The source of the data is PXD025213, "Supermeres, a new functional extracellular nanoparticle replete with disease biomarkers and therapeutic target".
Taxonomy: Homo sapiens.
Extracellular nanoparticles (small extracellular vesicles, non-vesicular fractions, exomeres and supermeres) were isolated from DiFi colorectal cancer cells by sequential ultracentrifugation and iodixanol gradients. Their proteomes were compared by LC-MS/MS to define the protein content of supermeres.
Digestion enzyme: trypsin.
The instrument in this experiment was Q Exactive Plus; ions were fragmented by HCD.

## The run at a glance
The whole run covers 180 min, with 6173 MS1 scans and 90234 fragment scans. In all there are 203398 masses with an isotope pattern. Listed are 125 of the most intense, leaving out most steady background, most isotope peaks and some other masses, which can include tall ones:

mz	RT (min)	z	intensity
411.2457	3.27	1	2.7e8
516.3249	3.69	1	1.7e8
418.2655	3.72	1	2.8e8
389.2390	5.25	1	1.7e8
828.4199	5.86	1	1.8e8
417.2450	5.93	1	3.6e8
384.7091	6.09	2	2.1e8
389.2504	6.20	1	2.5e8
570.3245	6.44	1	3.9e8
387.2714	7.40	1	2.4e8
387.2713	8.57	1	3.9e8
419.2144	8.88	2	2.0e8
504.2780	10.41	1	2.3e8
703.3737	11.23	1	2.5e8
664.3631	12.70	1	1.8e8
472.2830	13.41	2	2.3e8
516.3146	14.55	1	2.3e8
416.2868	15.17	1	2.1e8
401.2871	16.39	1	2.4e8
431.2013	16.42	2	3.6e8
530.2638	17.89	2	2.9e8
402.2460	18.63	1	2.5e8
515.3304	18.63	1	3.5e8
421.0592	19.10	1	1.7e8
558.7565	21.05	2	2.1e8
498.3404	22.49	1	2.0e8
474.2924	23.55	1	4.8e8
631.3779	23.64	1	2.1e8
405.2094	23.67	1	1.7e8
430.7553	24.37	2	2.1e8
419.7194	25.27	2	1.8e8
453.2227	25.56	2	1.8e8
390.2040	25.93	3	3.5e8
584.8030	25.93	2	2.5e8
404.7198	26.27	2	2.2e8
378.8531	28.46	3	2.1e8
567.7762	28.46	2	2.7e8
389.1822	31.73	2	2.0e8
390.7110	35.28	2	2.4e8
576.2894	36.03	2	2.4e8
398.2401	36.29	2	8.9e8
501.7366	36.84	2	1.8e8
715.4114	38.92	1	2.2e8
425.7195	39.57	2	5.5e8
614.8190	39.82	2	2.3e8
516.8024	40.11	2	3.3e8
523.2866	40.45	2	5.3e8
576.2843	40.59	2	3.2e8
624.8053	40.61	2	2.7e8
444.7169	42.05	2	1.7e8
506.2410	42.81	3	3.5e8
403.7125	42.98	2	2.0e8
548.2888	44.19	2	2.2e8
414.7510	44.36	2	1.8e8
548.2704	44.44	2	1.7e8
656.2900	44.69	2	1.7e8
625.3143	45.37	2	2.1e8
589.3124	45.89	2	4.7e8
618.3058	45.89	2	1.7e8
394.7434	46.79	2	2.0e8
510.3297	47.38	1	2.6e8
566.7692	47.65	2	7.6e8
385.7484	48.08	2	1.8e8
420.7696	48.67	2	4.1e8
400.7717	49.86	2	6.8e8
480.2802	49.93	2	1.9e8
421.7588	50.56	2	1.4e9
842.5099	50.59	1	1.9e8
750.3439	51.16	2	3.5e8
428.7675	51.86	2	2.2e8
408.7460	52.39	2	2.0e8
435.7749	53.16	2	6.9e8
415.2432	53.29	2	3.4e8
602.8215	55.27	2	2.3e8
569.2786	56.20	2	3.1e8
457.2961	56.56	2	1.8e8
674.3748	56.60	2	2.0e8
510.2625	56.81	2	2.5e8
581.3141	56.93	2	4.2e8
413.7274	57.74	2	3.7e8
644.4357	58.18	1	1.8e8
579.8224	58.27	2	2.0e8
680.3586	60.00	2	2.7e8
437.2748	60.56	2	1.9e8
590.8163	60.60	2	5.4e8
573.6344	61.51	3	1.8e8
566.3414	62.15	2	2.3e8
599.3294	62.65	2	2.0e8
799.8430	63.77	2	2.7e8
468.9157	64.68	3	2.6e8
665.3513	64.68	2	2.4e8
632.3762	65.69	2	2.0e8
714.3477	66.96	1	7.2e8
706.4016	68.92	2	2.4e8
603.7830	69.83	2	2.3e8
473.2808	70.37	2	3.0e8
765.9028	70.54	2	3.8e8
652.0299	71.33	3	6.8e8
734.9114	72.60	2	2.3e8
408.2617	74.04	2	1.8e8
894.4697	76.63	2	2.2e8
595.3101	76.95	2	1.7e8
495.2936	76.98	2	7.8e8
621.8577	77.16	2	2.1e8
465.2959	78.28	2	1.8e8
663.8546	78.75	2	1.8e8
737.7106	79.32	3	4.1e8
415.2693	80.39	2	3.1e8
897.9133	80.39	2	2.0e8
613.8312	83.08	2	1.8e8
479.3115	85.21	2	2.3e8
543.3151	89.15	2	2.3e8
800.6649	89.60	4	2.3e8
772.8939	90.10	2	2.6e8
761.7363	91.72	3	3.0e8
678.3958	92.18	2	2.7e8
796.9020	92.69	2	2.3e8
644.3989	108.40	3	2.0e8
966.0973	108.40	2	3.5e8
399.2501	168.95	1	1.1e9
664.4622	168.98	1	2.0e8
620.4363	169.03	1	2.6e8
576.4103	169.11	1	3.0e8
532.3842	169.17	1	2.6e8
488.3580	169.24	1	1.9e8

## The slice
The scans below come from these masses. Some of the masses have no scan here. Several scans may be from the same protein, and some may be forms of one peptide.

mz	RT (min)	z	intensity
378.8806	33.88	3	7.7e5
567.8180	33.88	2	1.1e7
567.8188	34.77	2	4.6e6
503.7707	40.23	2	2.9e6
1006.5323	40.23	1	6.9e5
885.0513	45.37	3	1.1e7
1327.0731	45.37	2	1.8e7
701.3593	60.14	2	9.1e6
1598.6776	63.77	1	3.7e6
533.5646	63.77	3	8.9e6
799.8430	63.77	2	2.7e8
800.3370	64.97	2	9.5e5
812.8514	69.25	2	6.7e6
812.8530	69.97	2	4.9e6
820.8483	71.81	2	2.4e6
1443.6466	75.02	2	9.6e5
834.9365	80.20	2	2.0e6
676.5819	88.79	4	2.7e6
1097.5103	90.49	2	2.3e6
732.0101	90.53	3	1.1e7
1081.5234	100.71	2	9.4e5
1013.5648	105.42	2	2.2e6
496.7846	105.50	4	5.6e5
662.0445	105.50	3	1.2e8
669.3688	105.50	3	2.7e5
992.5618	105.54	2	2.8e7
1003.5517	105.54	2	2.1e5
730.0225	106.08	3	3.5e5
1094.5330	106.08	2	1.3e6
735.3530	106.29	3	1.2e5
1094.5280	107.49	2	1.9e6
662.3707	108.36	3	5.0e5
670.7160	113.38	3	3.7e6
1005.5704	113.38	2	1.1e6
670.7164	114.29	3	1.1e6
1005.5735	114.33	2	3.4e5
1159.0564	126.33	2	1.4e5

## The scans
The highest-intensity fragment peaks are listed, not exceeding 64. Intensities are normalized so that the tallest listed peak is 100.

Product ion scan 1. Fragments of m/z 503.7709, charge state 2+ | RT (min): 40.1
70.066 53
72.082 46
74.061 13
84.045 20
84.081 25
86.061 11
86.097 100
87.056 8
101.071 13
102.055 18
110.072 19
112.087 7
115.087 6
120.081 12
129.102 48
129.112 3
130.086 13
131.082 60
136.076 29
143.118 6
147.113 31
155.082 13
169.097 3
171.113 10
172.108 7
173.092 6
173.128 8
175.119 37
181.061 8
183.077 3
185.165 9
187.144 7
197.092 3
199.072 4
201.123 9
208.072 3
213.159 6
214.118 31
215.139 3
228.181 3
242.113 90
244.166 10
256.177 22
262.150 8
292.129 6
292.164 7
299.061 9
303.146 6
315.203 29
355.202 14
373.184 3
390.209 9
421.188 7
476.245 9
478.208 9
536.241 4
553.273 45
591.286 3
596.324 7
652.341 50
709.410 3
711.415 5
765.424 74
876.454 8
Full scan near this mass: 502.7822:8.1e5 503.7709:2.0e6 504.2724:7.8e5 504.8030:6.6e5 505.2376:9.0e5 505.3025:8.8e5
Peak labels:
175.119 → y1+
262.150 → y2+
390.209 → y3+
553.273 → y4+
652.341 → y5+
765.424 → y6+
242.113 → b2+
355.202 → b3+
373.184 → y3-NH3+
536.241 → y4-NH3+
876.454 → y7-NH3+
86.061 → a1+
214.118 → a2+
185.165 → int(LV-CO)
213.159 → int(LV)
292.129 → int(YQ)
72.082 → immonium V
84.045 → immonium Q-NH3
86.097 → immonium L/I
101.071 → immonium Q
112.087 → immonium R-NH3
129.112 → immonium R
136.076 → immonium Y
Putative peptide: (+26.02)-SQLVYQSR (confidence 0.85)
From: Galectin-3-binding protein (LGALS3BP, Q08380)

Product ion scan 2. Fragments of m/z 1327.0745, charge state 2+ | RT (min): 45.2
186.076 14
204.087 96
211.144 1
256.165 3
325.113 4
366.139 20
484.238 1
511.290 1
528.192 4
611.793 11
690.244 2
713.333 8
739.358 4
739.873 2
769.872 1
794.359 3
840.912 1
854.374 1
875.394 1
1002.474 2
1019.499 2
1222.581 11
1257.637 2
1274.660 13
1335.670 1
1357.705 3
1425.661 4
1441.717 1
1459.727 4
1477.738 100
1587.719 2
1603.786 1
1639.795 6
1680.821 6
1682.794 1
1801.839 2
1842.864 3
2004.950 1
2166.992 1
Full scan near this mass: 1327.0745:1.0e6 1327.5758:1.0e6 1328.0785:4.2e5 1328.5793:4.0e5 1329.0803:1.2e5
Peak labels: none made
Putative peptide: none found

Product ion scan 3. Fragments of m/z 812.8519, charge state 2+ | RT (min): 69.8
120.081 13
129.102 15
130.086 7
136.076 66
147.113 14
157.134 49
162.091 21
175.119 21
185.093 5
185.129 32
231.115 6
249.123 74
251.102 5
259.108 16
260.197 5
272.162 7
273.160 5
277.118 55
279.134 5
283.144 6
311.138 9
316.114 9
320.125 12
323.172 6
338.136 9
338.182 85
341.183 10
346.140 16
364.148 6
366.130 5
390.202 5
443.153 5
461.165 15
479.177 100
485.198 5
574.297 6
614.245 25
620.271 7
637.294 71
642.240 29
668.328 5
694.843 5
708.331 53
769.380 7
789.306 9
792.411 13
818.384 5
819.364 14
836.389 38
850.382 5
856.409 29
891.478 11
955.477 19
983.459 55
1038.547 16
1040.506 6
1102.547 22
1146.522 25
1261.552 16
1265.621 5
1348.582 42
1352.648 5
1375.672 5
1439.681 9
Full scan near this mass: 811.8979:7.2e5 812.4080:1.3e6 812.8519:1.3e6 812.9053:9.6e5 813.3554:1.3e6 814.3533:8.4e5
Peak labels:
175.119 → y1+
338.182 → y2+
637.294 → y5+
708.331 → y6+
836.389 → y7+
983.459 → y8+
1146.522 → y9+
1261.552 → y10+
1348.582 → y11+
277.118 → b2+
364.148 → b3+
479.177 → b4+
642.240 → b5+
789.306 → b6+
620.271 → y5-NH3+
818.384 → y7-H2O+
819.364 → y7-NH3+
259.108 → b2-H2O+
346.140 → b3-H2O+
461.165 → b4-H2O+
162.091 → a1+
249.123 → a2+
614.245 → a5+
185.093 → int(PS)
283.144 → int(YF-CO)
311.138 → int(YF)
366.130 → int(SDY)
120.081 → immonium F
136.076 → immonium Y
Putative peptide: (+26.02)-YSSDYFQAPSDYR (confidence 0.90)
From: Galectin-3-binding protein (LGALS3BP, Q08380)

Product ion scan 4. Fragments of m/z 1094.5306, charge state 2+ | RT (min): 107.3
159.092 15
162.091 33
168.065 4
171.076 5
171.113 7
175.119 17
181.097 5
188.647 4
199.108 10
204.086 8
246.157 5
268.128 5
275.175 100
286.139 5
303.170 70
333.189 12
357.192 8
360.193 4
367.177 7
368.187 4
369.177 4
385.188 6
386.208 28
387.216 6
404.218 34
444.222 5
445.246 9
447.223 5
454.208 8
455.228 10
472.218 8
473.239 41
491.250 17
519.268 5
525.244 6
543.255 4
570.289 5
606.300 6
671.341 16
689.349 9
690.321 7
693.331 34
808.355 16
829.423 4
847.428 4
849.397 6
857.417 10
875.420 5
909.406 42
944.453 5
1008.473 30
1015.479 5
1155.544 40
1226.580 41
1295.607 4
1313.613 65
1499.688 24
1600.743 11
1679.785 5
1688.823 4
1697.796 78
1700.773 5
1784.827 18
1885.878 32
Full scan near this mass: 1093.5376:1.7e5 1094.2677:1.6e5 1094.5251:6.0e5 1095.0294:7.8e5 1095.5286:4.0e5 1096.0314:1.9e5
Peak labels:
175.119 → y1+
246.157 → y2+
333.189 → y3+
519.268 → y4+
606.300 → y5+
693.331 → y6+
808.355 → y7+
909.406 → y8+
1008.473 → y9+
1155.544 → y10+
1226.580 → y11+
1313.613 → y12+
1499.688 → y13+
1600.743 → y14+
1697.796 → y15+
849.397 → y15++
1784.827 → y16+
1885.878 → y17+
303.170 → b2+
404.218 → b3+
491.250 → b4+
689.349 → b6+
1295.607 → y12-H2O+
1679.785 → y15-H2O+
386.208 → b3-H2O+
473.239 → b4-H2O+
570.289 → b5-H2O+
671.341 → b6-H2O+
857.417 → b7-H2O+
944.453 → b8-H2O+
275.175 → a2+
171.113 → int(PT-CO)
181.097 → int(PT-H2O)
199.108 → int(PT)
268.128 → int(TSP-H2O)
286.139 → int(TSP)
367.177 → int(PTW-H2O)
385.188 → int(PTW)
472.218 → int(SPTW)
543.255 → int(PTWSA)
690.321 → int(PTWSAF)
159.092 → immonium W
Putative peptide: (+26.02)-IYTSPTWSAFVTDSSWSAR (confidence 0.80)
From: Galectin-3-binding protein (LGALS3BP, Q08380), if the peptide is right

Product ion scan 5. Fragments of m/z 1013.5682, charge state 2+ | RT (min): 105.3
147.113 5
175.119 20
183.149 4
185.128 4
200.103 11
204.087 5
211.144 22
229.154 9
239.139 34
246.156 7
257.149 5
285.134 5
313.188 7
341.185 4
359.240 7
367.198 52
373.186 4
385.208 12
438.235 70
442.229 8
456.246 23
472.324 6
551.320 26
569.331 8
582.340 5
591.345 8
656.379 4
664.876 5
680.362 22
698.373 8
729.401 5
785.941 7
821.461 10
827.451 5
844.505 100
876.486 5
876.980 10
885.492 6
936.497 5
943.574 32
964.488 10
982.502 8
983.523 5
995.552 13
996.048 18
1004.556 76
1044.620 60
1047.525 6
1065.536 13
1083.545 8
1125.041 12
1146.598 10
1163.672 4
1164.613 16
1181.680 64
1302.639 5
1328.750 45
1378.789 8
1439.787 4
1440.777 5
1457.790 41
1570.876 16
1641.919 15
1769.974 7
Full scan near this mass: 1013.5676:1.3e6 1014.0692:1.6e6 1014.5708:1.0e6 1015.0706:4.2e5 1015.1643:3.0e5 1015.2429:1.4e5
Peak labels:
175.119 → y1+
246.156 → y2+
359.240 → y3+
472.324 → y4+
844.505 → y7+
943.574 → y8+
1044.620 → y9+
1181.680 → y10+
591.345 → y10++
1328.750 → y11+
664.876 → y11++
1457.790 → y12+
729.401 → y12++
1570.876 → y13+
785.941 → y13++
1641.919 → y14+
821.461 → y14++
1769.974 → y15+
885.492 → y15++
257.149 → b2+
385.208 → b3+
456.246 → b4+
569.331 → b5+
698.373 → b6+
982.502 → b8+
1083.545 → b9+
1163.672 → y10-H2O+
582.340 → y10-H2O++
1439.787 → y12-H2O+
1440.777 → y12-NH3+
876.486 → y15-H2O++
876.980 → y15-NH3++
239.139 → b2-H2O+
367.198 → b3-H2O+
438.235 → b4-H2O+
551.320 → b5-H2O+
680.362 → b6-H2O+
964.488 → b8-H2O+
1065.536 → b9-H2O+
1164.613 → b10-H2O+
229.154 → a2+
1004.556 → parent-H2O++
185.128 → int(AL)
200.103 → int(QA)
285.134 → int(FH)
313.188 → int(LQA)
373.186 → int(PFQ)
442.229 → int(QALE)
Putative peptide: (+42.01)-TLQALEFHTVPFQLLAR (confidence 0.25)
From: Galectin-3-binding protein (LGALS3BP, Q08380), if the peptide is right

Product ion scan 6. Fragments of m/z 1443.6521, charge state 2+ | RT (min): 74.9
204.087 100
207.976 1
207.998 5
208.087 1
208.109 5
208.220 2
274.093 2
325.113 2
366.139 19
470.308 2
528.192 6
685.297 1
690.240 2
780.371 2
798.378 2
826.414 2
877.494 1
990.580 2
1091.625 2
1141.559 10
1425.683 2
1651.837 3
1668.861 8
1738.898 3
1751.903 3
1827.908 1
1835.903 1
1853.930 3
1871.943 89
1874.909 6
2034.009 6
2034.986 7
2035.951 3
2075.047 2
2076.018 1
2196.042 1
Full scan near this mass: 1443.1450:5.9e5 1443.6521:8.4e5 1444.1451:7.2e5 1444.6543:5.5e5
Peak labels:
470.308 → b4+
877.494 → b7+
990.580 → b8+
1091.625 → b9+
204.087 → HexNAc oxonium
366.139 → HexHexNAc oxonium
528.192 → Hex2HexNAc oxonium
1668.861 → Y0+
1871.943 → Y1+
2075.047 → Y2+
Putative peptide: TVIRPFYLTN(+1216.42)SSGVD selected as M+1 (confidence 0.90)
From: Galectin-3-binding protein (LGALS3BP, Q08380)

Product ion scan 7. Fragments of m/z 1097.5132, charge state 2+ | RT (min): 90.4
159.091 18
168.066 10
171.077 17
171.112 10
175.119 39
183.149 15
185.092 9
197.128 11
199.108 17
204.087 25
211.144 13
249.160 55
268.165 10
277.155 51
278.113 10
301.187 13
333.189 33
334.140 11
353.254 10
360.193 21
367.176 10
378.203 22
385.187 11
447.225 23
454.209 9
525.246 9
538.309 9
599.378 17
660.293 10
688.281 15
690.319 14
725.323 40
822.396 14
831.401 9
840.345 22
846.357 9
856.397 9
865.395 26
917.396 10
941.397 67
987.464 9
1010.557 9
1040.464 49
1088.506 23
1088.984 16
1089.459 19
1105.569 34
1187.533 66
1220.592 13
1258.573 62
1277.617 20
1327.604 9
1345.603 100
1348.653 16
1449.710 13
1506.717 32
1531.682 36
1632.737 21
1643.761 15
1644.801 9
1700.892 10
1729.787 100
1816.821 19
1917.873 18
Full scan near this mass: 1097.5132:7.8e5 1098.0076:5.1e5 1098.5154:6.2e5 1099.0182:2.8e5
Peak labels:
175.119 → y1+
333.189 → y3+
725.323 → y6+
840.345 → y7+
941.397 → y8+
1040.464 → y9+
1187.533 → y10+
1258.573 → y11+
1345.603 → y12+
1531.682 → y13+
1632.737 → y14+
1729.787 → y15+
865.395 → y15++
1816.821 → y16+
1917.873 → y17+
277.155 → b2+
378.203 → b3+
1643.761 → b15+
1327.604 → y12-H2O+
856.397 → y15-H2O++
360.193 → b3-H2O+
447.225 → b4-H2O+
831.401 → b7-H2O+
249.160 → a2+
1088.506 → parent-H2O++
171.112 → int(PT-CO)
185.092 → int(SP)
199.108 → int(PT)
367.176 → int(PTW-H2O)
385.187 → int(PTW)
159.091 → immonium W
Putative peptide: IYTSPTWSAFVTDSSW(+31.99)SAR (confidence 0.85)
From: Galectin-3-binding protein (LGALS3BP, Q08380)

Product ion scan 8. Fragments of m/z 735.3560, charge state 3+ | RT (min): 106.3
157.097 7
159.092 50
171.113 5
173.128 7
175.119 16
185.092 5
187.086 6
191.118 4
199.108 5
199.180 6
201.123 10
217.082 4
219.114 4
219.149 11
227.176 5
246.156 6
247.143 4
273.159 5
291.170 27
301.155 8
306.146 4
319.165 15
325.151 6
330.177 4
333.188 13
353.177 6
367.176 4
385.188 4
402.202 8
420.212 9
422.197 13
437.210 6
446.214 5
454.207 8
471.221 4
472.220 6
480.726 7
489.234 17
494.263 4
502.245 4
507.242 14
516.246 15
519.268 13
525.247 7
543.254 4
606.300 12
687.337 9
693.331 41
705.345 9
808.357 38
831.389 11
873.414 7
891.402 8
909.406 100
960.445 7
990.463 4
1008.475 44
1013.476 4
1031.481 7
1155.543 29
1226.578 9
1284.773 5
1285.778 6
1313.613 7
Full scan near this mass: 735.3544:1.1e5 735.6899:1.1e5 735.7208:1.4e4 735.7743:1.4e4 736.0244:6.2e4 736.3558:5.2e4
Peak labels:
175.119 → y1+
246.156 → y2+
333.188 → y3+
519.268 → y4+
606.300 → y5+
693.331 → y6+
808.357 → y7+
909.406 → y8+
1008.475 → y9+
1155.543 → y10+
1226.578 → y11+
1313.613 → y12+
319.165 → b2+
420.212 → b3+
507.242 → b4+
705.345 → b6+
502.245 → y4-NH3+
891.402 → y8-H2O+
990.463 → y9-H2O+
301.155 → b2-H2O+
402.202 → b3-H2O+
489.234 → b4-H2O+
687.337 → b6-H2O+
873.414 → b7-H2O+
960.445 → b8-H2O+
1031.481 → b9-H2O+
291.170 → a2+
157.097 → int(SP-CO)
171.113 → int(PT-CO)
173.128 → int(VT-CO)
185.092 → int(SP)
191.118 → int(AF-CO)
199.108 → int(PT)
201.123 → int(VT)
217.082 → int(TD)
219.114 → int(AF)
219.149 → int(FV-CO)
247.143 → int(FV)
306.146 → int(SAF)
367.176 → int(PTW-H2O)
385.188 → int(PTW)
472.220 → int(SPTW)
543.254 → int(PTWSA)
159.092 → immonium W
Putative peptide: (+42.01)-IYTSPTWSAFVTDSSWSAR (confidence 0.75)
From: Galectin-3-binding protein (LGALS3BP, Q08380), if the peptide is right

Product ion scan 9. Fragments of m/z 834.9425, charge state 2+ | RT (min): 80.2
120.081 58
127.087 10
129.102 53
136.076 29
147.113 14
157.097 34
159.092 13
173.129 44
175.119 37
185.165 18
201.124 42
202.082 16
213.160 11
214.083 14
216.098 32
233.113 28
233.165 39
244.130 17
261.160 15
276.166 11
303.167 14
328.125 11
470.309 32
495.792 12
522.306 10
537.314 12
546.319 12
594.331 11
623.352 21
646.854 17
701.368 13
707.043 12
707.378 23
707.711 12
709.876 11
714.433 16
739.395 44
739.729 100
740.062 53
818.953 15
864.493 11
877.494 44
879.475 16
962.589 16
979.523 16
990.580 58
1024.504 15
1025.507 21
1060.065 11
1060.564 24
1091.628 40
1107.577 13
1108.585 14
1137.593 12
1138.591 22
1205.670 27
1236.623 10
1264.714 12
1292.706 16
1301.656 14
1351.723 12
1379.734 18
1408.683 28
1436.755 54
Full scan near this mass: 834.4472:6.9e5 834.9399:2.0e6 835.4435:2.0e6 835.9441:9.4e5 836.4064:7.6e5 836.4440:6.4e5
Peak labels:
233.113 → y2+
201.124 → b2+
470.309 → b4+
714.433 → b6+
877.494 → b7+
990.580 → b8+
495.792 → b8++
1091.628 → b9+
546.319 → b9++
1205.670 → b10+
1292.706 → b11+
646.854 → b11++
1379.734 → b12+
1436.755 → b13+
537.314 → b9-H2O++
594.331 → b10-H2O++
709.876 → b13-H2O++
173.129 → a2+
962.589 → a8+
1264.714 → a11+
244.130 → int(SGV)
120.081 → immonium F
136.076 → immonium Y
Putative peptide: TVIRPFYLTNSSGVD (confidence 0.90)
From: Galectin-3-binding protein (LGALS3BP, Q08380)

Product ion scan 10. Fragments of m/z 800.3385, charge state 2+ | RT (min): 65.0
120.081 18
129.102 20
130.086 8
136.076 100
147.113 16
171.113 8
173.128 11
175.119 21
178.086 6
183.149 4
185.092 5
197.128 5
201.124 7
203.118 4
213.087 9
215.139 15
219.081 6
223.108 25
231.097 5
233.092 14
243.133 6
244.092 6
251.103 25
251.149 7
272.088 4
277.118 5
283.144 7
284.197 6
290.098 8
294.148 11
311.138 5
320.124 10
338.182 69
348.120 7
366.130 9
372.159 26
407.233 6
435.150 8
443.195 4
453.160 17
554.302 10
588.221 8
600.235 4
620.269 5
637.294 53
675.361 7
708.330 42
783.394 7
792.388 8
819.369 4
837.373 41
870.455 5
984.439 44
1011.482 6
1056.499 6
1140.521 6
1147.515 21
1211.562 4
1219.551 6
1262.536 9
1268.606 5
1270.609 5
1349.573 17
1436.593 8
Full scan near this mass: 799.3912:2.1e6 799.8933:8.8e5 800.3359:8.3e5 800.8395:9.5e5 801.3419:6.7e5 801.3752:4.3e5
Relative to scan 3, this peptide measures about 25.03 Da lighter. Shared peaks include that scan's y1+, y2+, y5+ and y6+.
Peak labels:
175.119 → y1+
338.182 → y2+
637.294 → y5+
708.330 → y6+
837.373 → y7+
984.439 → y8+
1147.515 → y9+
1262.536 → y10+
1349.573 → y11+
1436.593 → y12+
251.103 → b2+
453.160 → b4+
620.269 → y5-NH3+
819.369 → y7-H2O+
233.092 → b2-H2O+
320.124 → b3-H2O+
435.150 → b4-H2O+
223.108 → a2+
185.092 → int(PS)
272.088 → int(SSD-H2O)
277.118 → int(FQ(+0.98))
283.144 → int(YF-CO)
290.098 → int(SSD)
311.138 → int(YF)
348.120 → int(SDY-H2O)
366.130 → int(SDY)
120.081 → immonium F
136.076 → immonium Y
Putative peptide: YSSDYFQ(+0.98)APSDYR (confidence 0.99)
From: Galectin-3-binding protein (LGALS3BP, Q08380)

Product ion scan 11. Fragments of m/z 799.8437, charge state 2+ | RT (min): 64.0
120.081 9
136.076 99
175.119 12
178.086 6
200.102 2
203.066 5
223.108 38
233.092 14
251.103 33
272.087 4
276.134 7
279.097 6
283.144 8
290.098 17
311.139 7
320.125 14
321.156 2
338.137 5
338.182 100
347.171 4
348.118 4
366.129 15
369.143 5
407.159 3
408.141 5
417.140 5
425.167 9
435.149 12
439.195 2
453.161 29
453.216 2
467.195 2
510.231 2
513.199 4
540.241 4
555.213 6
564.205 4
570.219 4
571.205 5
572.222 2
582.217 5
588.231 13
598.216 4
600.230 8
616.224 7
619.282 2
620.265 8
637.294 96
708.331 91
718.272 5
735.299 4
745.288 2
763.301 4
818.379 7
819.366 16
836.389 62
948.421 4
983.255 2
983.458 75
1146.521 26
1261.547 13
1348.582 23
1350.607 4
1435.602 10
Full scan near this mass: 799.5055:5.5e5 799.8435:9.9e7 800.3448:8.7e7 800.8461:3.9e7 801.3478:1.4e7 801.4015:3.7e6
Compared with scan 10, the neutral mass is about 0.99 Da lighter. The peaks in common include that scan's b2+, b4+, y1+, y2+, y5+ and y6+. Shifted by that mass: that scan's y7+ to 836.389, y8+ to 983.458, y9+ to 1146.521, y10+ to 1261.547, y11+ to 1348.582.
Peak labels:
175.119 → y1+
338.182 → y2+
540.241 → y4+
637.294 → y5+
708.331 → y6+
836.389 → y7+
983.458 → y8+
1146.521 → y9+
1261.547 → y10+
1348.582 → y11+
1435.602 → y12+
251.103 → b2+
338.137 → b3+
453.161 → b4+
616.224 → b5+
321.156 → y2-NH3+
619.282 → y5-H2O+
620.265 → y5-NH3+
818.379 → y7-H2O+
819.366 → y7-NH3+
233.092 → b2-H2O+
320.125 → b3-H2O+
435.149 → b4-H2O+
598.216 → b5-H2O+
745.288 → b6-H2O+
223.108 → a2+
425.167 → a4+
588.231 → a5+
200.102 → int(QA)
203.066 → int(SD)
272.087 → int(SSD-H2O)
276.134 → int(FQ)
279.097 → int(DY)
283.144 → int(YF-CO)
290.098 → int(SSD)
311.139 → int(YF)
347.171 → int(FQA)
348.118 → int(SDY-H2O)
366.129 → int(SDY)
439.195 → int(YFQ)
510.231 → int(YFQA)
513.199 → int(SDYF)
120.081 → immonium F
136.076 → immonium Y
Putative peptide: YSSDYFQAPSDYR (confidence 0.99)
From: Galectin-3-binding protein (LGALS3BP, Q08380)

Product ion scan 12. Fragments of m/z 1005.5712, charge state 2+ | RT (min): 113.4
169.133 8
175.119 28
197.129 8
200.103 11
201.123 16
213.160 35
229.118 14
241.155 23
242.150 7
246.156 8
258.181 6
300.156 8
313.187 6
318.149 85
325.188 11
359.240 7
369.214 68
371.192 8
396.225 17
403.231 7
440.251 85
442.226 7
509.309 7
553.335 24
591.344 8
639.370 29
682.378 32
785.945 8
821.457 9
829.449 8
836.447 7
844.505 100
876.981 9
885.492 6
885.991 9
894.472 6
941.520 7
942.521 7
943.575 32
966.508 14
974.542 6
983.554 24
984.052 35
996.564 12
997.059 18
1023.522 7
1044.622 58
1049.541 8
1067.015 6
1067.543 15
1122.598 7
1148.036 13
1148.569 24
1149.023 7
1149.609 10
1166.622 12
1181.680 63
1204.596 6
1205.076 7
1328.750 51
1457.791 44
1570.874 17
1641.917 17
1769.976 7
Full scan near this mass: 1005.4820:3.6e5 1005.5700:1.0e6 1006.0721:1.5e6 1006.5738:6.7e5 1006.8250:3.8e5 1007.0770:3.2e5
Peak labels:
175.119 → y1+
246.156 → y2+
359.240 → y3+
844.505 → y7+
943.575 → y8+
1044.622 → y9+
1181.680 → y10+
591.344 → y10++
1328.750 → y11+
1457.791 → y12+
1570.874 → y13+
785.945 → y13++
1641.917 → y14+
821.457 → y14++
1769.976 → y15+
885.492 → y15++
241.155 → b2+
369.214 → b3+
440.251 → b4+
553.335 → b5+
682.378 → b6+
829.449 → b7+
966.508 → b8+
1166.622 → b10+
876.981 → y15-NH3++
1049.541 → b9-H2O+
213.160 → a2+
996.564 → parent-H2O++
997.059 → parent-NH3++
169.133 → int(VP-CO)
197.129 → int(VP)
200.103 → int(QA)
201.123 → int(TV)
242.150 → int(LQ)
313.187 → int(LQA)
885.991 → y15++ iso1
Putative peptide: (+26.02)-TLQALEFHTVPFQLLAR (confidence 0.85)
From: Galectin-3-binding protein (LGALS3BP, Q08380)

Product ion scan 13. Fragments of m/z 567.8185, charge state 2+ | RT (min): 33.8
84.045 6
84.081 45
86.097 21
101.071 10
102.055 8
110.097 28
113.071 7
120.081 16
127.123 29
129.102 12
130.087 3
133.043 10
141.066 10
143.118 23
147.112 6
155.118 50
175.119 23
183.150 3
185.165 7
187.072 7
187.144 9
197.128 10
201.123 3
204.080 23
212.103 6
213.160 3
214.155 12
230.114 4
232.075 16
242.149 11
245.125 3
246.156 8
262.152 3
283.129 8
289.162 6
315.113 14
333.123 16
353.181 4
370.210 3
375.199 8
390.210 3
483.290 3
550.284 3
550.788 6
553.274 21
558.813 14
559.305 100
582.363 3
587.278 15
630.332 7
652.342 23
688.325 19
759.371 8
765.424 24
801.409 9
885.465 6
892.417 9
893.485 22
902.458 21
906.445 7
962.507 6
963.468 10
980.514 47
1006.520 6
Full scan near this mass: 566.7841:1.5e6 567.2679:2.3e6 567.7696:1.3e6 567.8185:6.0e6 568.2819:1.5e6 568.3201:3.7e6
Relative to scan 1, the neutral mass is about 128.10 Da heavier. Recurring here: scan 1's y1+, y2+, y3+, y4+, y5+ and y6+. Moved by the same mass: that scan's b2+ to 370.210 (b3+ here), b3+ to 483.290 (b4+ here).
Peak labels:
175.119 → y1+
262.152 → y2+
390.210 → y3+
553.274 → y4+
652.342 → y5+
765.424 → y6+
893.485 → y7+
980.514 → y8+
155.118 → b1+
242.149 → b2+
370.210 → b3+
483.290 → b4+
582.363 → b5+
245.125 → y2-NH3+
962.507 → y8-H2O+
353.181 → b3-NH3+
127.123 → a1+
214.155 → a2+
558.813 → parent-H2O++
559.305 → parent-NH3++
185.165 → int(LV-CO)
213.160 → int(LV)
84.045 → immonium Q-NH3
84.081 → immonium K-NH3
86.097 → immonium L/I
101.071 → immonium Q
Putative peptide: (+26.02)-KSQLVYQSR (confidence 0.90)
From: Galectin-3-binding protein (LGALS3BP, Q08380)

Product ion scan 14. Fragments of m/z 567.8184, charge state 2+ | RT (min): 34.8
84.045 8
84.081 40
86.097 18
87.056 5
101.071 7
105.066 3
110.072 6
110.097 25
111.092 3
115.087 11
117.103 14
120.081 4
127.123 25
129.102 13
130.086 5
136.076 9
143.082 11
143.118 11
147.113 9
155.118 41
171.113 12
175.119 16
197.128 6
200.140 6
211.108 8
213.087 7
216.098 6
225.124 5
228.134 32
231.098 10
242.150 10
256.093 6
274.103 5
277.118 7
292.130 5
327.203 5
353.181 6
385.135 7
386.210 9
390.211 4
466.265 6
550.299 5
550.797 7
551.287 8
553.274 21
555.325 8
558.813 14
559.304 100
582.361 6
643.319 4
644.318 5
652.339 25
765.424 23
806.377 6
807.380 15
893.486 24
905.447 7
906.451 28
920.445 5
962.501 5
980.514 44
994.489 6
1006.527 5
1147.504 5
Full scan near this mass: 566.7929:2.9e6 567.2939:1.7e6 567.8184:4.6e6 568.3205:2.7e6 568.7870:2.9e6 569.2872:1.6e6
Same precursor as scan 13. Recurring here: scan 13's b5+, y1+, y3+, y4+, y5+, y6+, y7+ and y8+.
Peak labels:
175.119 → y1+
390.211 → y3+
553.274 → y4+
652.339 → y5+
765.424 → y6+
893.486 → y7+
980.514 → y8+
155.118 → b1+
242.150 → b2+
582.361 → b5+
962.501 → y8-H2O+
225.124 → b2-NH3+
353.181 → b3-NH3+
466.265 → b4-NH3+
127.123 → a1+
558.813 → parent-H2O++
559.304 → parent-NH3++
216.098 → int(SQ)
292.130 → int(YQ)
84.045 → immonium Q-NH3
84.081 → immonium K-NH3
86.097 → immonium L/I
101.071 → immonium Q
136.076 → immonium Y
Putative peptide: (+26.02)-KSQLVYQSR (confidence 0.90)
From: Galectin-3-binding protein (LGALS3BP, Q08380)

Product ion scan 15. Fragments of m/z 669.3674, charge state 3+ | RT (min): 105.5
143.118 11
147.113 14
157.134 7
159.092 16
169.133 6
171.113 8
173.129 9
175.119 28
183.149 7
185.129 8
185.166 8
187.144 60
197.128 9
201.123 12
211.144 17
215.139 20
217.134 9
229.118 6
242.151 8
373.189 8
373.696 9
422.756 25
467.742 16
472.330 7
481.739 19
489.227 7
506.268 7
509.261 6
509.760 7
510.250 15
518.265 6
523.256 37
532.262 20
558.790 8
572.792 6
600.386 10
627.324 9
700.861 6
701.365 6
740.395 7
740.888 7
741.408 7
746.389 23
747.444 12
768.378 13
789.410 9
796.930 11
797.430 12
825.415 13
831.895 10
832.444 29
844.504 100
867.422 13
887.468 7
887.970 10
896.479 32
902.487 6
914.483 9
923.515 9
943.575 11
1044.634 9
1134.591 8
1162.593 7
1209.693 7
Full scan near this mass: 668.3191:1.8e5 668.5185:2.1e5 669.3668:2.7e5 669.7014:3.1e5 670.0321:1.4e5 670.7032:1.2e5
Compared with scan 12, this peptide measures about 4.05 Da lighter. Recurring here: scan 12's y1+, y7+, y8+ and y9+. Shifted by that mass: scan 12's b7+ to 825.415, b10+ to 1162.593.
Peak labels:
175.119 → y1+
472.330 → y4+
600.386 → y5+
747.444 → y6+
844.504 → y7+
422.756 → y7++
943.575 → y8+
1044.634 → y9+
740.395 → y12++
796.930 → y13++
832.444 → y14++
896.479 → y15++
215.139 → b2+
825.415 → b7+
481.739 → b8++
532.262 → b9++
1162.593 → b10+
887.468 → y15-H2O++
887.970 → y15-NH3++
197.128 → b2-H2O+
523.256 → b9-H2O++
572.792 → b10-H2O++
187.144 → a2+
1134.591 → a10+
157.134 → int(AL-CO)
173.129 → int(TV-CO)
185.129 → int(AL)
201.123 → int(TV)
242.151 → int(LQ)
373.189 → int(PFQ)
797.430 → y13++ iso1
Putative peptide: TLQALEFHTVPFQLLAR with a sodium ion in place of a proton (+21.982 Da); the site is not settled (confidence 0.90)
From: Galectin-3-binding protein (LGALS3BP, Q08380)

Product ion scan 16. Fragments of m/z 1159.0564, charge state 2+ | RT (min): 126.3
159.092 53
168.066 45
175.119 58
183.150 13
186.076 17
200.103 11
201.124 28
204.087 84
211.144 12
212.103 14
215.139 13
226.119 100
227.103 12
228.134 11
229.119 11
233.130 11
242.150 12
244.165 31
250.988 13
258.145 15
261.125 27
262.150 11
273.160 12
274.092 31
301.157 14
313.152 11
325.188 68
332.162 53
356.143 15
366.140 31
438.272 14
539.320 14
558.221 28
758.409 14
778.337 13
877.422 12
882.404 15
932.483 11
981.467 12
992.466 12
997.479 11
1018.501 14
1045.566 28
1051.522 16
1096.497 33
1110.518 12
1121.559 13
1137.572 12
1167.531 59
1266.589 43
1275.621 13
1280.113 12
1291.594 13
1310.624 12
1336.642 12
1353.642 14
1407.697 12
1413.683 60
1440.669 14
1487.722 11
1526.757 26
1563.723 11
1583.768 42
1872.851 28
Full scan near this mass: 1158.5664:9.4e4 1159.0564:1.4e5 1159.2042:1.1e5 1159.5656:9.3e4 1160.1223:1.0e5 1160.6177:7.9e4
Peak labels:
882.404 → y7+
981.467 → y8+
1096.497 → y9+
1167.531 → y10+
1266.589 → y11+
1413.683 → y12+
1526.757 → y13+
1583.768 → y14+
1872.851 → y16+
332.162 → b3+
1336.642 → b12+
159.092 → immonium W
Putative peptide: ALM(+15.99)LC(+57.02)EGLFVADVTDFEGWK (confidence 0.99)
From: Galectin-3-binding protein (LGALS3BP, Q08380)

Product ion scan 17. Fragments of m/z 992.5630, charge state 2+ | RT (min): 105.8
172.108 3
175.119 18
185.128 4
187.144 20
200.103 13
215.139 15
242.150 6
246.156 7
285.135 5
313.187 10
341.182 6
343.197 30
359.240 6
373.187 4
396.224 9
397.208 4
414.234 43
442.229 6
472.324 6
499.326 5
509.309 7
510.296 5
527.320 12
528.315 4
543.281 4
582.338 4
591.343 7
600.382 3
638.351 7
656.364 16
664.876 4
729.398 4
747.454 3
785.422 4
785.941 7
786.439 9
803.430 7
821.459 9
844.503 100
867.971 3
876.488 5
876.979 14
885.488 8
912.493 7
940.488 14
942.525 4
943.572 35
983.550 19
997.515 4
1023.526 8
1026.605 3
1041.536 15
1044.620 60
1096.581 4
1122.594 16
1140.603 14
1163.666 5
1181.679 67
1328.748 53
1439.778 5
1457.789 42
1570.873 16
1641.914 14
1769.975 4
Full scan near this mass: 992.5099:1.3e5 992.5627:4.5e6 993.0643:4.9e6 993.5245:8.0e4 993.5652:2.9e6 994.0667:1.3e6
Against scan 15, this peptide measures about 21.97 Da lighter. Shared peaks include that scan's b2+, y1+, y4+, y5+, y6+, y7+, y8+ and y9+. Moved by the same mass, divided by the ion's charge: that scan's b7+ to 803.430, b10+ to 1140.603, y12++ to 729.398, y13++ to 785.941, y14++ to 821.459.
Peak labels:
175.119 → y1+
246.156 → y2+
359.240 → y3+
472.324 → y4+
600.382 → y5+
747.454 → y6+
844.503 → y7+
943.572 → y8+
1044.620 → y9+
1181.679 → y10+
591.343 → y10++
1328.748 → y11+
664.876 → y11++
1457.789 → y12+
729.398 → y12++
1570.873 → y13+
785.941 → y13++
1641.914 → y14+
821.459 → y14++
1769.975 → y15+
885.488 → y15++
215.139 → b2+
343.197 → b3+
414.234 → b4+
527.320 → b5+
656.364 → b6+
803.430 → b7+
940.488 → b8+
1041.536 → b9+
1140.603 → b10+
1026.605 → y9-H2O+
1163.666 → y10-H2O+
582.338 → y10-H2O++
1439.778 → y12-H2O+
876.488 → y15-H2O++
876.979 → y15-NH3++
396.224 → b4-H2O+
397.208 → b4-NH3+
509.309 → b5-H2O+
510.296 → b5-NH3+
638.351 → b6-H2O+
785.422 → b7-H2O+
1023.526 → b9-H2O+
1122.594 → b10-H2O+
187.144 → a2+
499.326 → a5+
912.493 → a8+
983.550 → parent-H2O++
172.108 → int(QA-CO)
185.128 → int(AL)
200.103 → int(QA)
242.150 → int(LQ)
285.135 → int(FH)
313.187 → int(LQA)
373.187 → int(PFQ)
442.229 → int(QALE)
786.439 → y13++ iso1
Putative peptide: TLQALEFHTVPFQLLAR (confidence 0.99)
From: Galectin-3-binding protein (LGALS3BP, Q08380)

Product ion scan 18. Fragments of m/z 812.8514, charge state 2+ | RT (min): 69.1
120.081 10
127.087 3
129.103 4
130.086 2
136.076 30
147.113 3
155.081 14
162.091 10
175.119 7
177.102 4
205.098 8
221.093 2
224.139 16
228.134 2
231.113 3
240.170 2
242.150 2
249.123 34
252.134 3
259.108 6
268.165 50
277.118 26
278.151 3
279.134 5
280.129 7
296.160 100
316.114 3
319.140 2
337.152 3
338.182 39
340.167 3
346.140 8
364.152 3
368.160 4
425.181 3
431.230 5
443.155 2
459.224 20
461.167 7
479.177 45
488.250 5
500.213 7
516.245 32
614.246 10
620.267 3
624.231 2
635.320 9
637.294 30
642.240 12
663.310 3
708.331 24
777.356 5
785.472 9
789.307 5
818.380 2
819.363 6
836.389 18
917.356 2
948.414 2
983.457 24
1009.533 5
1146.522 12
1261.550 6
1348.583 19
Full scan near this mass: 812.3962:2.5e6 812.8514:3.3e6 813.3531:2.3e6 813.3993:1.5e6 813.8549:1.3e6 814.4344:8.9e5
Same precursor as scan 3. Recurring here: that scan's y2+, y5+, y6+, y7+, y8+, y9+, y10+ and y11+.
Peak labels:
175.119 → y1+
338.182 → y2+
637.294 → y5+
708.331 → y6+
836.389 → y7+
983.457 → y8+
1146.522 → y9+
1261.550 → y10+
1348.583 → y11+
277.118 → b2+
364.152 → b3+
479.177 → b4+
642.240 → b5+
789.307 → b6+
620.267 → y5-NH3+
818.380 → y7-H2O+
819.363 → y7-NH3+
259.108 → b2-H2O+
346.140 → b3-H2O+
461.167 → b4-H2O+
624.231 → b5-H2O+
162.091 → a1+
249.123 → a2+
614.246 → a5+
120.081 → immonium F
136.076 → immonium Y
Putative peptide: (+26.02)-YSSDYFQAPSDYR (confidence 0.90)
From: Galectin-3-binding protein (LGALS3BP, Q08380)

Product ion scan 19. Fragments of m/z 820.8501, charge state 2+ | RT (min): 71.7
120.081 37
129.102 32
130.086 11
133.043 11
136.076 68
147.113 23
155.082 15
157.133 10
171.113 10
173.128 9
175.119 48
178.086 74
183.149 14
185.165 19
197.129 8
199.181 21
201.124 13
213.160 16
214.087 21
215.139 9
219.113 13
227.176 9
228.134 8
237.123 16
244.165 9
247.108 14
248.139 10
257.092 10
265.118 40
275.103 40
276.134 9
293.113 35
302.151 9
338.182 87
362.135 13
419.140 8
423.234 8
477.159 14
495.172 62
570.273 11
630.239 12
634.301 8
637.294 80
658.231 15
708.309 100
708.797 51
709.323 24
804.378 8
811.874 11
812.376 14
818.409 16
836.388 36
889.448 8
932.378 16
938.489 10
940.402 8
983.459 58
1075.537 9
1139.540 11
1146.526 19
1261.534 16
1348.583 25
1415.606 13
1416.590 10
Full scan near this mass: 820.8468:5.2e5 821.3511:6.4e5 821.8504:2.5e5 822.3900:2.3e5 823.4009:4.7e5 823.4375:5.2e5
Relative to scan 11, this peptide measures about 42.01 Da heavier. Shared peaks include scan 11's y1+, y2+, y5+, y7+, y8+, y9+ and y11+. Moved by the same mass: scan 11's b2+ to 293.113, b4+ to 495.172, b5+ to 658.231.
Peak labels:
175.119 → y1+
338.182 → y2+
637.294 → y5+
836.388 → y7+
983.459 → y8+
1146.526 → y9+
1348.583 → y11+
293.113 → b2+
495.172 → b4+
658.231 → b5+
275.103 → b2-H2O+
362.135 → b3-H2O+
477.159 → b4-H2O+
178.086 → a1+
265.118 → a2+
630.239 → a5+
248.139 → int(FQ-CO)
276.134 → int(FQ)
120.081 → immonium F
136.076 → immonium Y
Putative peptide: (+42.01)-YSSDYFQAPSDYR (confidence 0.90)
From: Galectin-3-binding protein (LGALS3BP, Q08380)

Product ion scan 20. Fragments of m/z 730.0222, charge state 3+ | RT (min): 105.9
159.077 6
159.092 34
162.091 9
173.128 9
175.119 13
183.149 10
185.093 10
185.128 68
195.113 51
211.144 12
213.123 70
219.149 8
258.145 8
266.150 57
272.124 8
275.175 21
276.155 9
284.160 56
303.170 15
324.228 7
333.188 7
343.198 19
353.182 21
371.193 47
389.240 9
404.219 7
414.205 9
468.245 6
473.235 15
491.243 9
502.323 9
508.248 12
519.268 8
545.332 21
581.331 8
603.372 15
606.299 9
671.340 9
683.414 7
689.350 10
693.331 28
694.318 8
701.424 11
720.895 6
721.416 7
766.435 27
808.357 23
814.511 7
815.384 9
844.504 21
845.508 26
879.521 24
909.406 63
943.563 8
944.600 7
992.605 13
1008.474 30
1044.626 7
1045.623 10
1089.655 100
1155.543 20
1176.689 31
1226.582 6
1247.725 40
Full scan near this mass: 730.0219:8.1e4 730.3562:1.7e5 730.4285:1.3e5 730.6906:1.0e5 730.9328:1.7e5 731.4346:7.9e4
Peak labels:
175.119 → y1+
333.188 → y3+
519.268 → y4+
606.299 → y5+
693.331 → y6+
808.357 → y7+
909.406 → y8+
1008.474 → y9+
1155.543 → y10+
1226.582 → y11+
303.170 → b2+
404.219 → b3+
689.350 → b6+
473.235 → b4-H2O+
671.340 → b6-H2O+
275.175 → a2+
159.092 → immonium W
Putative peptide: (+26.02)-IYTSPTWSAFVTDSSWSAR (confidence 0.85)
From: Galectin-3-binding protein (LGALS3BP, Q08380)

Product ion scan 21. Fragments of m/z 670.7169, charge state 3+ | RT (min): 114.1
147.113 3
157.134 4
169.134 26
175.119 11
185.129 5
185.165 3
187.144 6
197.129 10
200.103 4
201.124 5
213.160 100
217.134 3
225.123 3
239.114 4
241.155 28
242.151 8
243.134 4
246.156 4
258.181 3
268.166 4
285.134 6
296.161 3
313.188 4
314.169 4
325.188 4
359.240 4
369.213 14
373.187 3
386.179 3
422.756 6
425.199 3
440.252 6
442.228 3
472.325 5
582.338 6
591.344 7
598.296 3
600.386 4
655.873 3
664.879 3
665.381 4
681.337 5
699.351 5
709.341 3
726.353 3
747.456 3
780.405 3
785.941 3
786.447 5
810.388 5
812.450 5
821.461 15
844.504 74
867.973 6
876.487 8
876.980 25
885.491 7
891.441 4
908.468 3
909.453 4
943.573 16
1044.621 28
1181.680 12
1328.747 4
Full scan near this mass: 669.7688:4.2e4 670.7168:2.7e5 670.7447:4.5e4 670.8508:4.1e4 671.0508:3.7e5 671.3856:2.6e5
The same neutral mass as scan 12, at another charge. Recurring here: that scan's y8+, y9+, y10+, y10++, y11+, y13++, y14++ and y15++.
Peak labels:
175.119 → y1+
246.156 → y2+
359.240 → y3+
472.325 → y4+
600.386 → y5+
747.456 → y6+
844.504 → y7+
422.756 → y7++
943.573 → y8+
1044.621 → y9+
1181.680 → y10+
591.344 → y10++
1328.747 → y11+
664.879 → y11++
785.941 → y13++
821.461 → y14++
885.491 → y15++
241.155 → b2+
369.213 → b3+
440.252 → b4+
582.338 → y10-H2O++
655.873 → y11-H2O++
812.450 → y14-H2O++
876.487 → y15-H2O++
876.980 → y15-NH3++
213.160 → a2+
157.134 → int(AL-CO)
169.134 → int(VP-CO)
185.129 → int(AL)
197.129 → int(VP)
200.103 → int(QA)
201.124 → int(TV)
225.123 → int(LE-H2O)
239.114 → int(HT)
242.151 → int(LQ)
243.134 → int(LE)
285.134 → int(FH)
296.161 → int(ALE-H2O)
313.188 → int(LQA)
314.169 → int(ALE)
373.187 → int(PFQ)
442.228 → int(QALE)
665.381 → y11++ iso1
786.447 → y13++ iso1
Putative peptide: (+26.02)-TLQALEFHTVPFQLLAR (confidence 0.85)
From: Galectin-3-binding protein (LGALS3BP, Q08380)

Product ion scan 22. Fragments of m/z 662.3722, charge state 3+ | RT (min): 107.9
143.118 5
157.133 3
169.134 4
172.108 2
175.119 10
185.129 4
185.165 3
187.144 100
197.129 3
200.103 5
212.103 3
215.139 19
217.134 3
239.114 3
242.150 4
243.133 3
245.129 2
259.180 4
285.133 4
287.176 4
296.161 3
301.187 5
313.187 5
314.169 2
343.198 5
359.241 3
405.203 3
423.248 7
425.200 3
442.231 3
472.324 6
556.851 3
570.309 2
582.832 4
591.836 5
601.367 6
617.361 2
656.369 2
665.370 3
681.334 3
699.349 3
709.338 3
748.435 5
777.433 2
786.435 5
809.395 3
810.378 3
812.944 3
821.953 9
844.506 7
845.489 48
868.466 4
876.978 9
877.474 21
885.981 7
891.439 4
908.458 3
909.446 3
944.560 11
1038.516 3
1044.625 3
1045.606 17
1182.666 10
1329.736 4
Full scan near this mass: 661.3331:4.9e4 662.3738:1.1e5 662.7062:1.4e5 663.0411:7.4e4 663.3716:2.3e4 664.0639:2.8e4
Relative to scan 17, the neutral mass is about 0.98 Da heavier. Recurring here: scan 17's b2+, b3+, b6+, y1+, y3+ and y4+. Shifted by that mass: that scan's y5+ to 601.367, y6+ to 748.435, y7+ to 845.489, y8+ to 944.560, y9+ to 1045.606.
Peak labels:
175.119 → y1+
359.241 → y3+
472.324 → y4+
601.367 → y5+
301.187 → y5++
748.435 → y6+
845.489 → y7+
423.248 → y7++
944.560 → y8+
1045.606 → y9+
1182.666 → y10+
591.836 → y10++
1329.736 → y11+
665.370 → y11++
786.435 → y13++
821.953 → y14++
885.981 → y15++
215.139 → b2+
343.198 → b3+
656.369 → b6+
582.832 → y10-H2O++
777.433 → y13-H2O++
812.944 → y14-H2O++
876.978 → y15-H2O++
877.474 → y15-NH3++
197.129 → b2-H2O+
187.144 → a2+
157.133 → int(AL-CO)
172.108 → int(QA-CO)
185.129 → int(AL)
200.103 → int(QA)
217.134 → int(PF-CO)
239.114 → int(HT)
242.150 → int(LQ)
243.133 → int(LE)
245.129 → int(PF)
285.133 → int(FH)
296.161 → int(ALE-H2O)
313.187 → int(LQA)
314.169 → int(ALE)
442.231 → int(QALE)
Putative peptide: TLQALEFHTVPFQ(+0.98)LLAR (confidence 0.99)
From: Galectin-3-binding protein (LGALS3BP, Q08380)

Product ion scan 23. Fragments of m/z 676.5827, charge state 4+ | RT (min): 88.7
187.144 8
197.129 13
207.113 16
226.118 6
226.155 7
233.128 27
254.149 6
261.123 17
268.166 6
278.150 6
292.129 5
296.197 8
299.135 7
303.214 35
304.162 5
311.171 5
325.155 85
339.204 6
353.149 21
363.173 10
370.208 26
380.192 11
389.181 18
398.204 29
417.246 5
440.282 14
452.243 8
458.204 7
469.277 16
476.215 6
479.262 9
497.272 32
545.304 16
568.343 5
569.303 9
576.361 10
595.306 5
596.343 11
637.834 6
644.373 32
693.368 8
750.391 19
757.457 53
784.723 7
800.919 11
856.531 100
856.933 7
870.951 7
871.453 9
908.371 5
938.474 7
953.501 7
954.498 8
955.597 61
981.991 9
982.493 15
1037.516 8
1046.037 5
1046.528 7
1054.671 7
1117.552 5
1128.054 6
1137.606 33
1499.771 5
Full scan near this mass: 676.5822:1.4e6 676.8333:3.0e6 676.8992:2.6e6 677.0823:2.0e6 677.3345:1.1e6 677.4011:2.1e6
Peak labels:
303.214 → y2+
693.368 → y5+
1137.606 → y9+
569.303 → y9++
637.834 → y10++
1499.771 → y12+
750.391 → y12++
800.919 → y13++
938.474 → y15++
981.991 → y16++
353.149 → b2+
1037.516 → y17-NH3++
325.155 → a2+
389.181 → int(PYQ)
476.215 → int(PYQS)
982.493 → y16++ iso1
Putative peptide: (+26.02)-YYPYQSFQTPQHPSFLFQDKR (confidence 0.75)
From: Galectin-3-binding protein (LGALS3BP, Q08380), if the peptide is right

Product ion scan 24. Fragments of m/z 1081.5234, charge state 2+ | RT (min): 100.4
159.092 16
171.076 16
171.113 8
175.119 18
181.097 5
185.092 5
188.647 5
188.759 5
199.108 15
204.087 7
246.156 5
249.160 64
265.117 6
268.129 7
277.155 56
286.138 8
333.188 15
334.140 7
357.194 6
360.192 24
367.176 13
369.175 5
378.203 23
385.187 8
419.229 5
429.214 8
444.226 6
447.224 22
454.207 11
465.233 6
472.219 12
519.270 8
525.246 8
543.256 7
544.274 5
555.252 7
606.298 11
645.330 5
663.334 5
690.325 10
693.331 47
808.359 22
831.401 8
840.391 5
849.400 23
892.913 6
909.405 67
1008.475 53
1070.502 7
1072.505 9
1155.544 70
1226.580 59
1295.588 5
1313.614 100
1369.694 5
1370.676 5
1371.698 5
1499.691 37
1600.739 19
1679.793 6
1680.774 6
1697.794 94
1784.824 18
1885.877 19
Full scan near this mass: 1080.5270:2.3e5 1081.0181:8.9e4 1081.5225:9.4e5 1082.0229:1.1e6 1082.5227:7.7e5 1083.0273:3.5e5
Compared with scan 20, the neutral mass is about 26.01 Da lighter. Recurring here: that scan's y4+, y5+, y6+, y7+, y8+, y9+, y10+ and y11+. Moved by the same mass: scan 20's b2+ to 277.155, b3+ to 378.203, b6+ to 663.334.
Peak labels:
175.119 → y1+
246.156 → y2+
333.188 → y3+
519.270 → y4+
606.298 → y5+
693.331 → y6+
808.359 → y7+
909.405 → y8+
1008.475 → y9+
1155.544 → y10+
1226.580 → y11+
1313.614 → y12+
1499.691 → y13+
1600.739 → y14+
1697.794 → y15+
1784.824 → y16+
892.913 → y16++
1885.877 → y17+
277.155 → b2+
378.203 → b3+
465.233 → b4+
663.334 → b6+
1679.793 → y15-H2O+
1680.774 → y15-NH3+
840.391 → y15-H2O++
360.192 → b3-H2O+
447.224 → b4-H2O+
544.274 → b5-H2O+
645.330 → b6-H2O+
831.401 → b7-H2O+
249.160 → a2+
1072.505 → parent-H2O++
171.113 → int(PT-CO)
181.097 → int(PT-H2O)
185.092 → int(SP)
199.108 → int(PT)
265.117 → int(YT)
268.129 → int(TSP-H2O)
286.138 → int(TSP)
367.176 → int(PTW-H2O)
385.187 → int(PTW)
419.229 → int(AFVT)
472.219 → int(SPTW)
543.256 → int(PTWSA)
690.325 → int(PTWSAF)
159.092 → immonium W
Putative peptide: IYTSPTWSAFVTDSSWSAR (confidence 0.99)
From: Galectin-3-binding protein (LGALS3BP, Q08380)

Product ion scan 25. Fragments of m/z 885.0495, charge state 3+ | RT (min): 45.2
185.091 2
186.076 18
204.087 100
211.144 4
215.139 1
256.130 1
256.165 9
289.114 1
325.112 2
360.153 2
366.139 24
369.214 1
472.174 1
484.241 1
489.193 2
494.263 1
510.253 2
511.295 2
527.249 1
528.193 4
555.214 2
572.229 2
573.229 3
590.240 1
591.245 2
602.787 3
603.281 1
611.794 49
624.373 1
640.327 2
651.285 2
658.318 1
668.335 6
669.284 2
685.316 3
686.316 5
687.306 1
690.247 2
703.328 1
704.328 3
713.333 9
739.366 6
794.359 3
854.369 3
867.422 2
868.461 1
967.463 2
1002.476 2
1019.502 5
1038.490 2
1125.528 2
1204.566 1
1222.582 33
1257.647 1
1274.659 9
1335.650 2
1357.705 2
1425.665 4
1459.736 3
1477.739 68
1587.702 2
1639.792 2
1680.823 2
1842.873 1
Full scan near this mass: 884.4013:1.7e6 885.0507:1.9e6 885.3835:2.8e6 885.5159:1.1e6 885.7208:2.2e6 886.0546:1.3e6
Peak labels:
1019.502 → y10+
510.253 → y10++
256.165 → b3+
511.295 → b6+
624.373 → b7+
1002.476 → y10-NH3+
186.076 → HexNAc-H2O oxonium
204.087 → HexNAc oxonium
366.139 → HexHexNAc oxonium
528.193 → Hex2HexNAc oxonium
739.366 → Y1++
1274.659 → Y0+
1477.739 → Y1+
1680.823 → Y2+
1842.873 → Y3+
185.091 → int(PS)
211.144 → int(IP)
256.130 → int(PSA)
289.114 → int(NSS)
369.214 → int(AIPS)
484.241 → int(PSALD)
Putative peptide: AAIPSALDTN(+1378.48)SSK (confidence 0.90)
From: Galectin-3-binding protein (LGALS3BP, Q08380)

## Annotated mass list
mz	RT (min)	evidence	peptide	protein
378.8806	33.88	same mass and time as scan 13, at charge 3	(+26.02)-KSQLVYQSR	LGALS3BP
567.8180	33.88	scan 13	(+26.02)-KSQLVYQSR	LGALS3BP
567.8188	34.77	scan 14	(+26.02)-KSQLVYQSR	LGALS3BP
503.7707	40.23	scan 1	(+26.02)-SQLVYQSR	LGALS3BP
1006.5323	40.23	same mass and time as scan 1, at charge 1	(+26.02)-SQLVYQSR	LGALS3BP
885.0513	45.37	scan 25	AAIPSALDTN(+1378.48)SSK	LGALS3BP
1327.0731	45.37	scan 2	not assigned	-
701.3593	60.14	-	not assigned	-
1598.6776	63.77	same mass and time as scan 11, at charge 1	YSSDYFQAPSDYR	LGALS3BP
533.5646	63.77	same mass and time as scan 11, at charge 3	YSSDYFQAPSDYR	LGALS3BP
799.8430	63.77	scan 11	YSSDYFQAPSDYR	LGALS3BP
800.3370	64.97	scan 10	YSSDYFQ(+0.98)APSDYR	LGALS3BP
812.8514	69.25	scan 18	(+26.02)-YSSDYFQAPSDYR	LGALS3BP
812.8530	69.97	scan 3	(+26.02)-YSSDYFQAPSDYR	LGALS3BP
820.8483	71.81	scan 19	(+42.01)-YSSDYFQAPSDYR	LGALS3BP
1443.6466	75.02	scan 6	TVIRPFYLTN(+1216.42)SSGVD selected as M+1	LGALS3BP
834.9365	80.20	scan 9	TVIRPFYLTNSSGVD	LGALS3BP
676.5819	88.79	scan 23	(+26.02)-YYPYQSFQTPQHPSFLFQDKR (uncertain)	LGALS3BP, if the peptide is right
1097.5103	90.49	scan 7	IYTSPTWSAFVTDSSW(+31.99)SAR	LGALS3BP
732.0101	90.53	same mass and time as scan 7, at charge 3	IYTSPTWSAFVTDSSW(+31.99)SAR	LGALS3BP
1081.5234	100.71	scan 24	IYTSPTWSAFVTDSSWSAR	LGALS3BP
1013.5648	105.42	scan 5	(+42.01)-TLQALEFHTVPFQLLAR (only a guess)	LGALS3BP, if the peptide is right
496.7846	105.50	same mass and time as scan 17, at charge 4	TLQALEFHTVPFQLLAR	LGALS3BP
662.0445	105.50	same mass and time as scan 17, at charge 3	TLQALEFHTVPFQLLAR	LGALS3BP
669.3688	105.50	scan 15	TLQALEFHTVPFQLLAR plus a sodium ion in place of a proton (+21.982 Da), site not determined	LGALS3BP
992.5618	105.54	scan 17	TLQALEFHTVPFQLLAR	LGALS3BP
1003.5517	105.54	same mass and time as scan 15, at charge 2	TLQALEFHTVPFQLLAR + a sodium ion in place of a proton (+21.982 Da) (site open)	LGALS3BP
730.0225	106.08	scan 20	(+26.02)-IYTSPTWSAFVTDSSWSAR	LGALS3BP
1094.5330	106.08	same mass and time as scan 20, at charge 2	(+26.02)-IYTSPTWSAFVTDSSWSAR	LGALS3BP
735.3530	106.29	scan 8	(+42.01)-IYTSPTWSAFVTDSSWSAR (uncertain)	LGALS3BP, if the peptide is right
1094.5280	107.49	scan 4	(+26.02)-IYTSPTWSAFVTDSSWSAR (uncertain)	LGALS3BP, if the peptide is right
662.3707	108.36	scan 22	TLQALEFHTVPFQ(+0.98)LLAR	LGALS3BP
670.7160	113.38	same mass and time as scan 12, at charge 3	(+26.02)-TLQALEFHTVPFQLLAR	LGALS3BP
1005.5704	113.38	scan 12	(+26.02)-TLQALEFHTVPFQLLAR	LGALS3BP
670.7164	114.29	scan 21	(+26.02)-TLQALEFHTVPFQLLAR	LGALS3BP
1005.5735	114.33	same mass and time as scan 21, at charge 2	(+26.02)-TLQALEFHTVPFQLLAR	LGALS3BP
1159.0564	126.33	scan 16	ALM(+15.99)LC(+57.02)EGLFVADVTDFEGWK	LGALS3BP

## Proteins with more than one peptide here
- Scans 1, 3, 6, 7, 9, 10, 11, 12, 13, 14, 15, 16, 17, 18, 19, 20, 21, 22, 24 and 25: 8 peptides of Galectin-3-binding protein (LGALS3BP, Q08380). These scans cover residues 377-393, 408-435, 442-454, 522-554 and 571-585 of its 585 residues. Scans 4, 5, 8 and 23 may belong here too.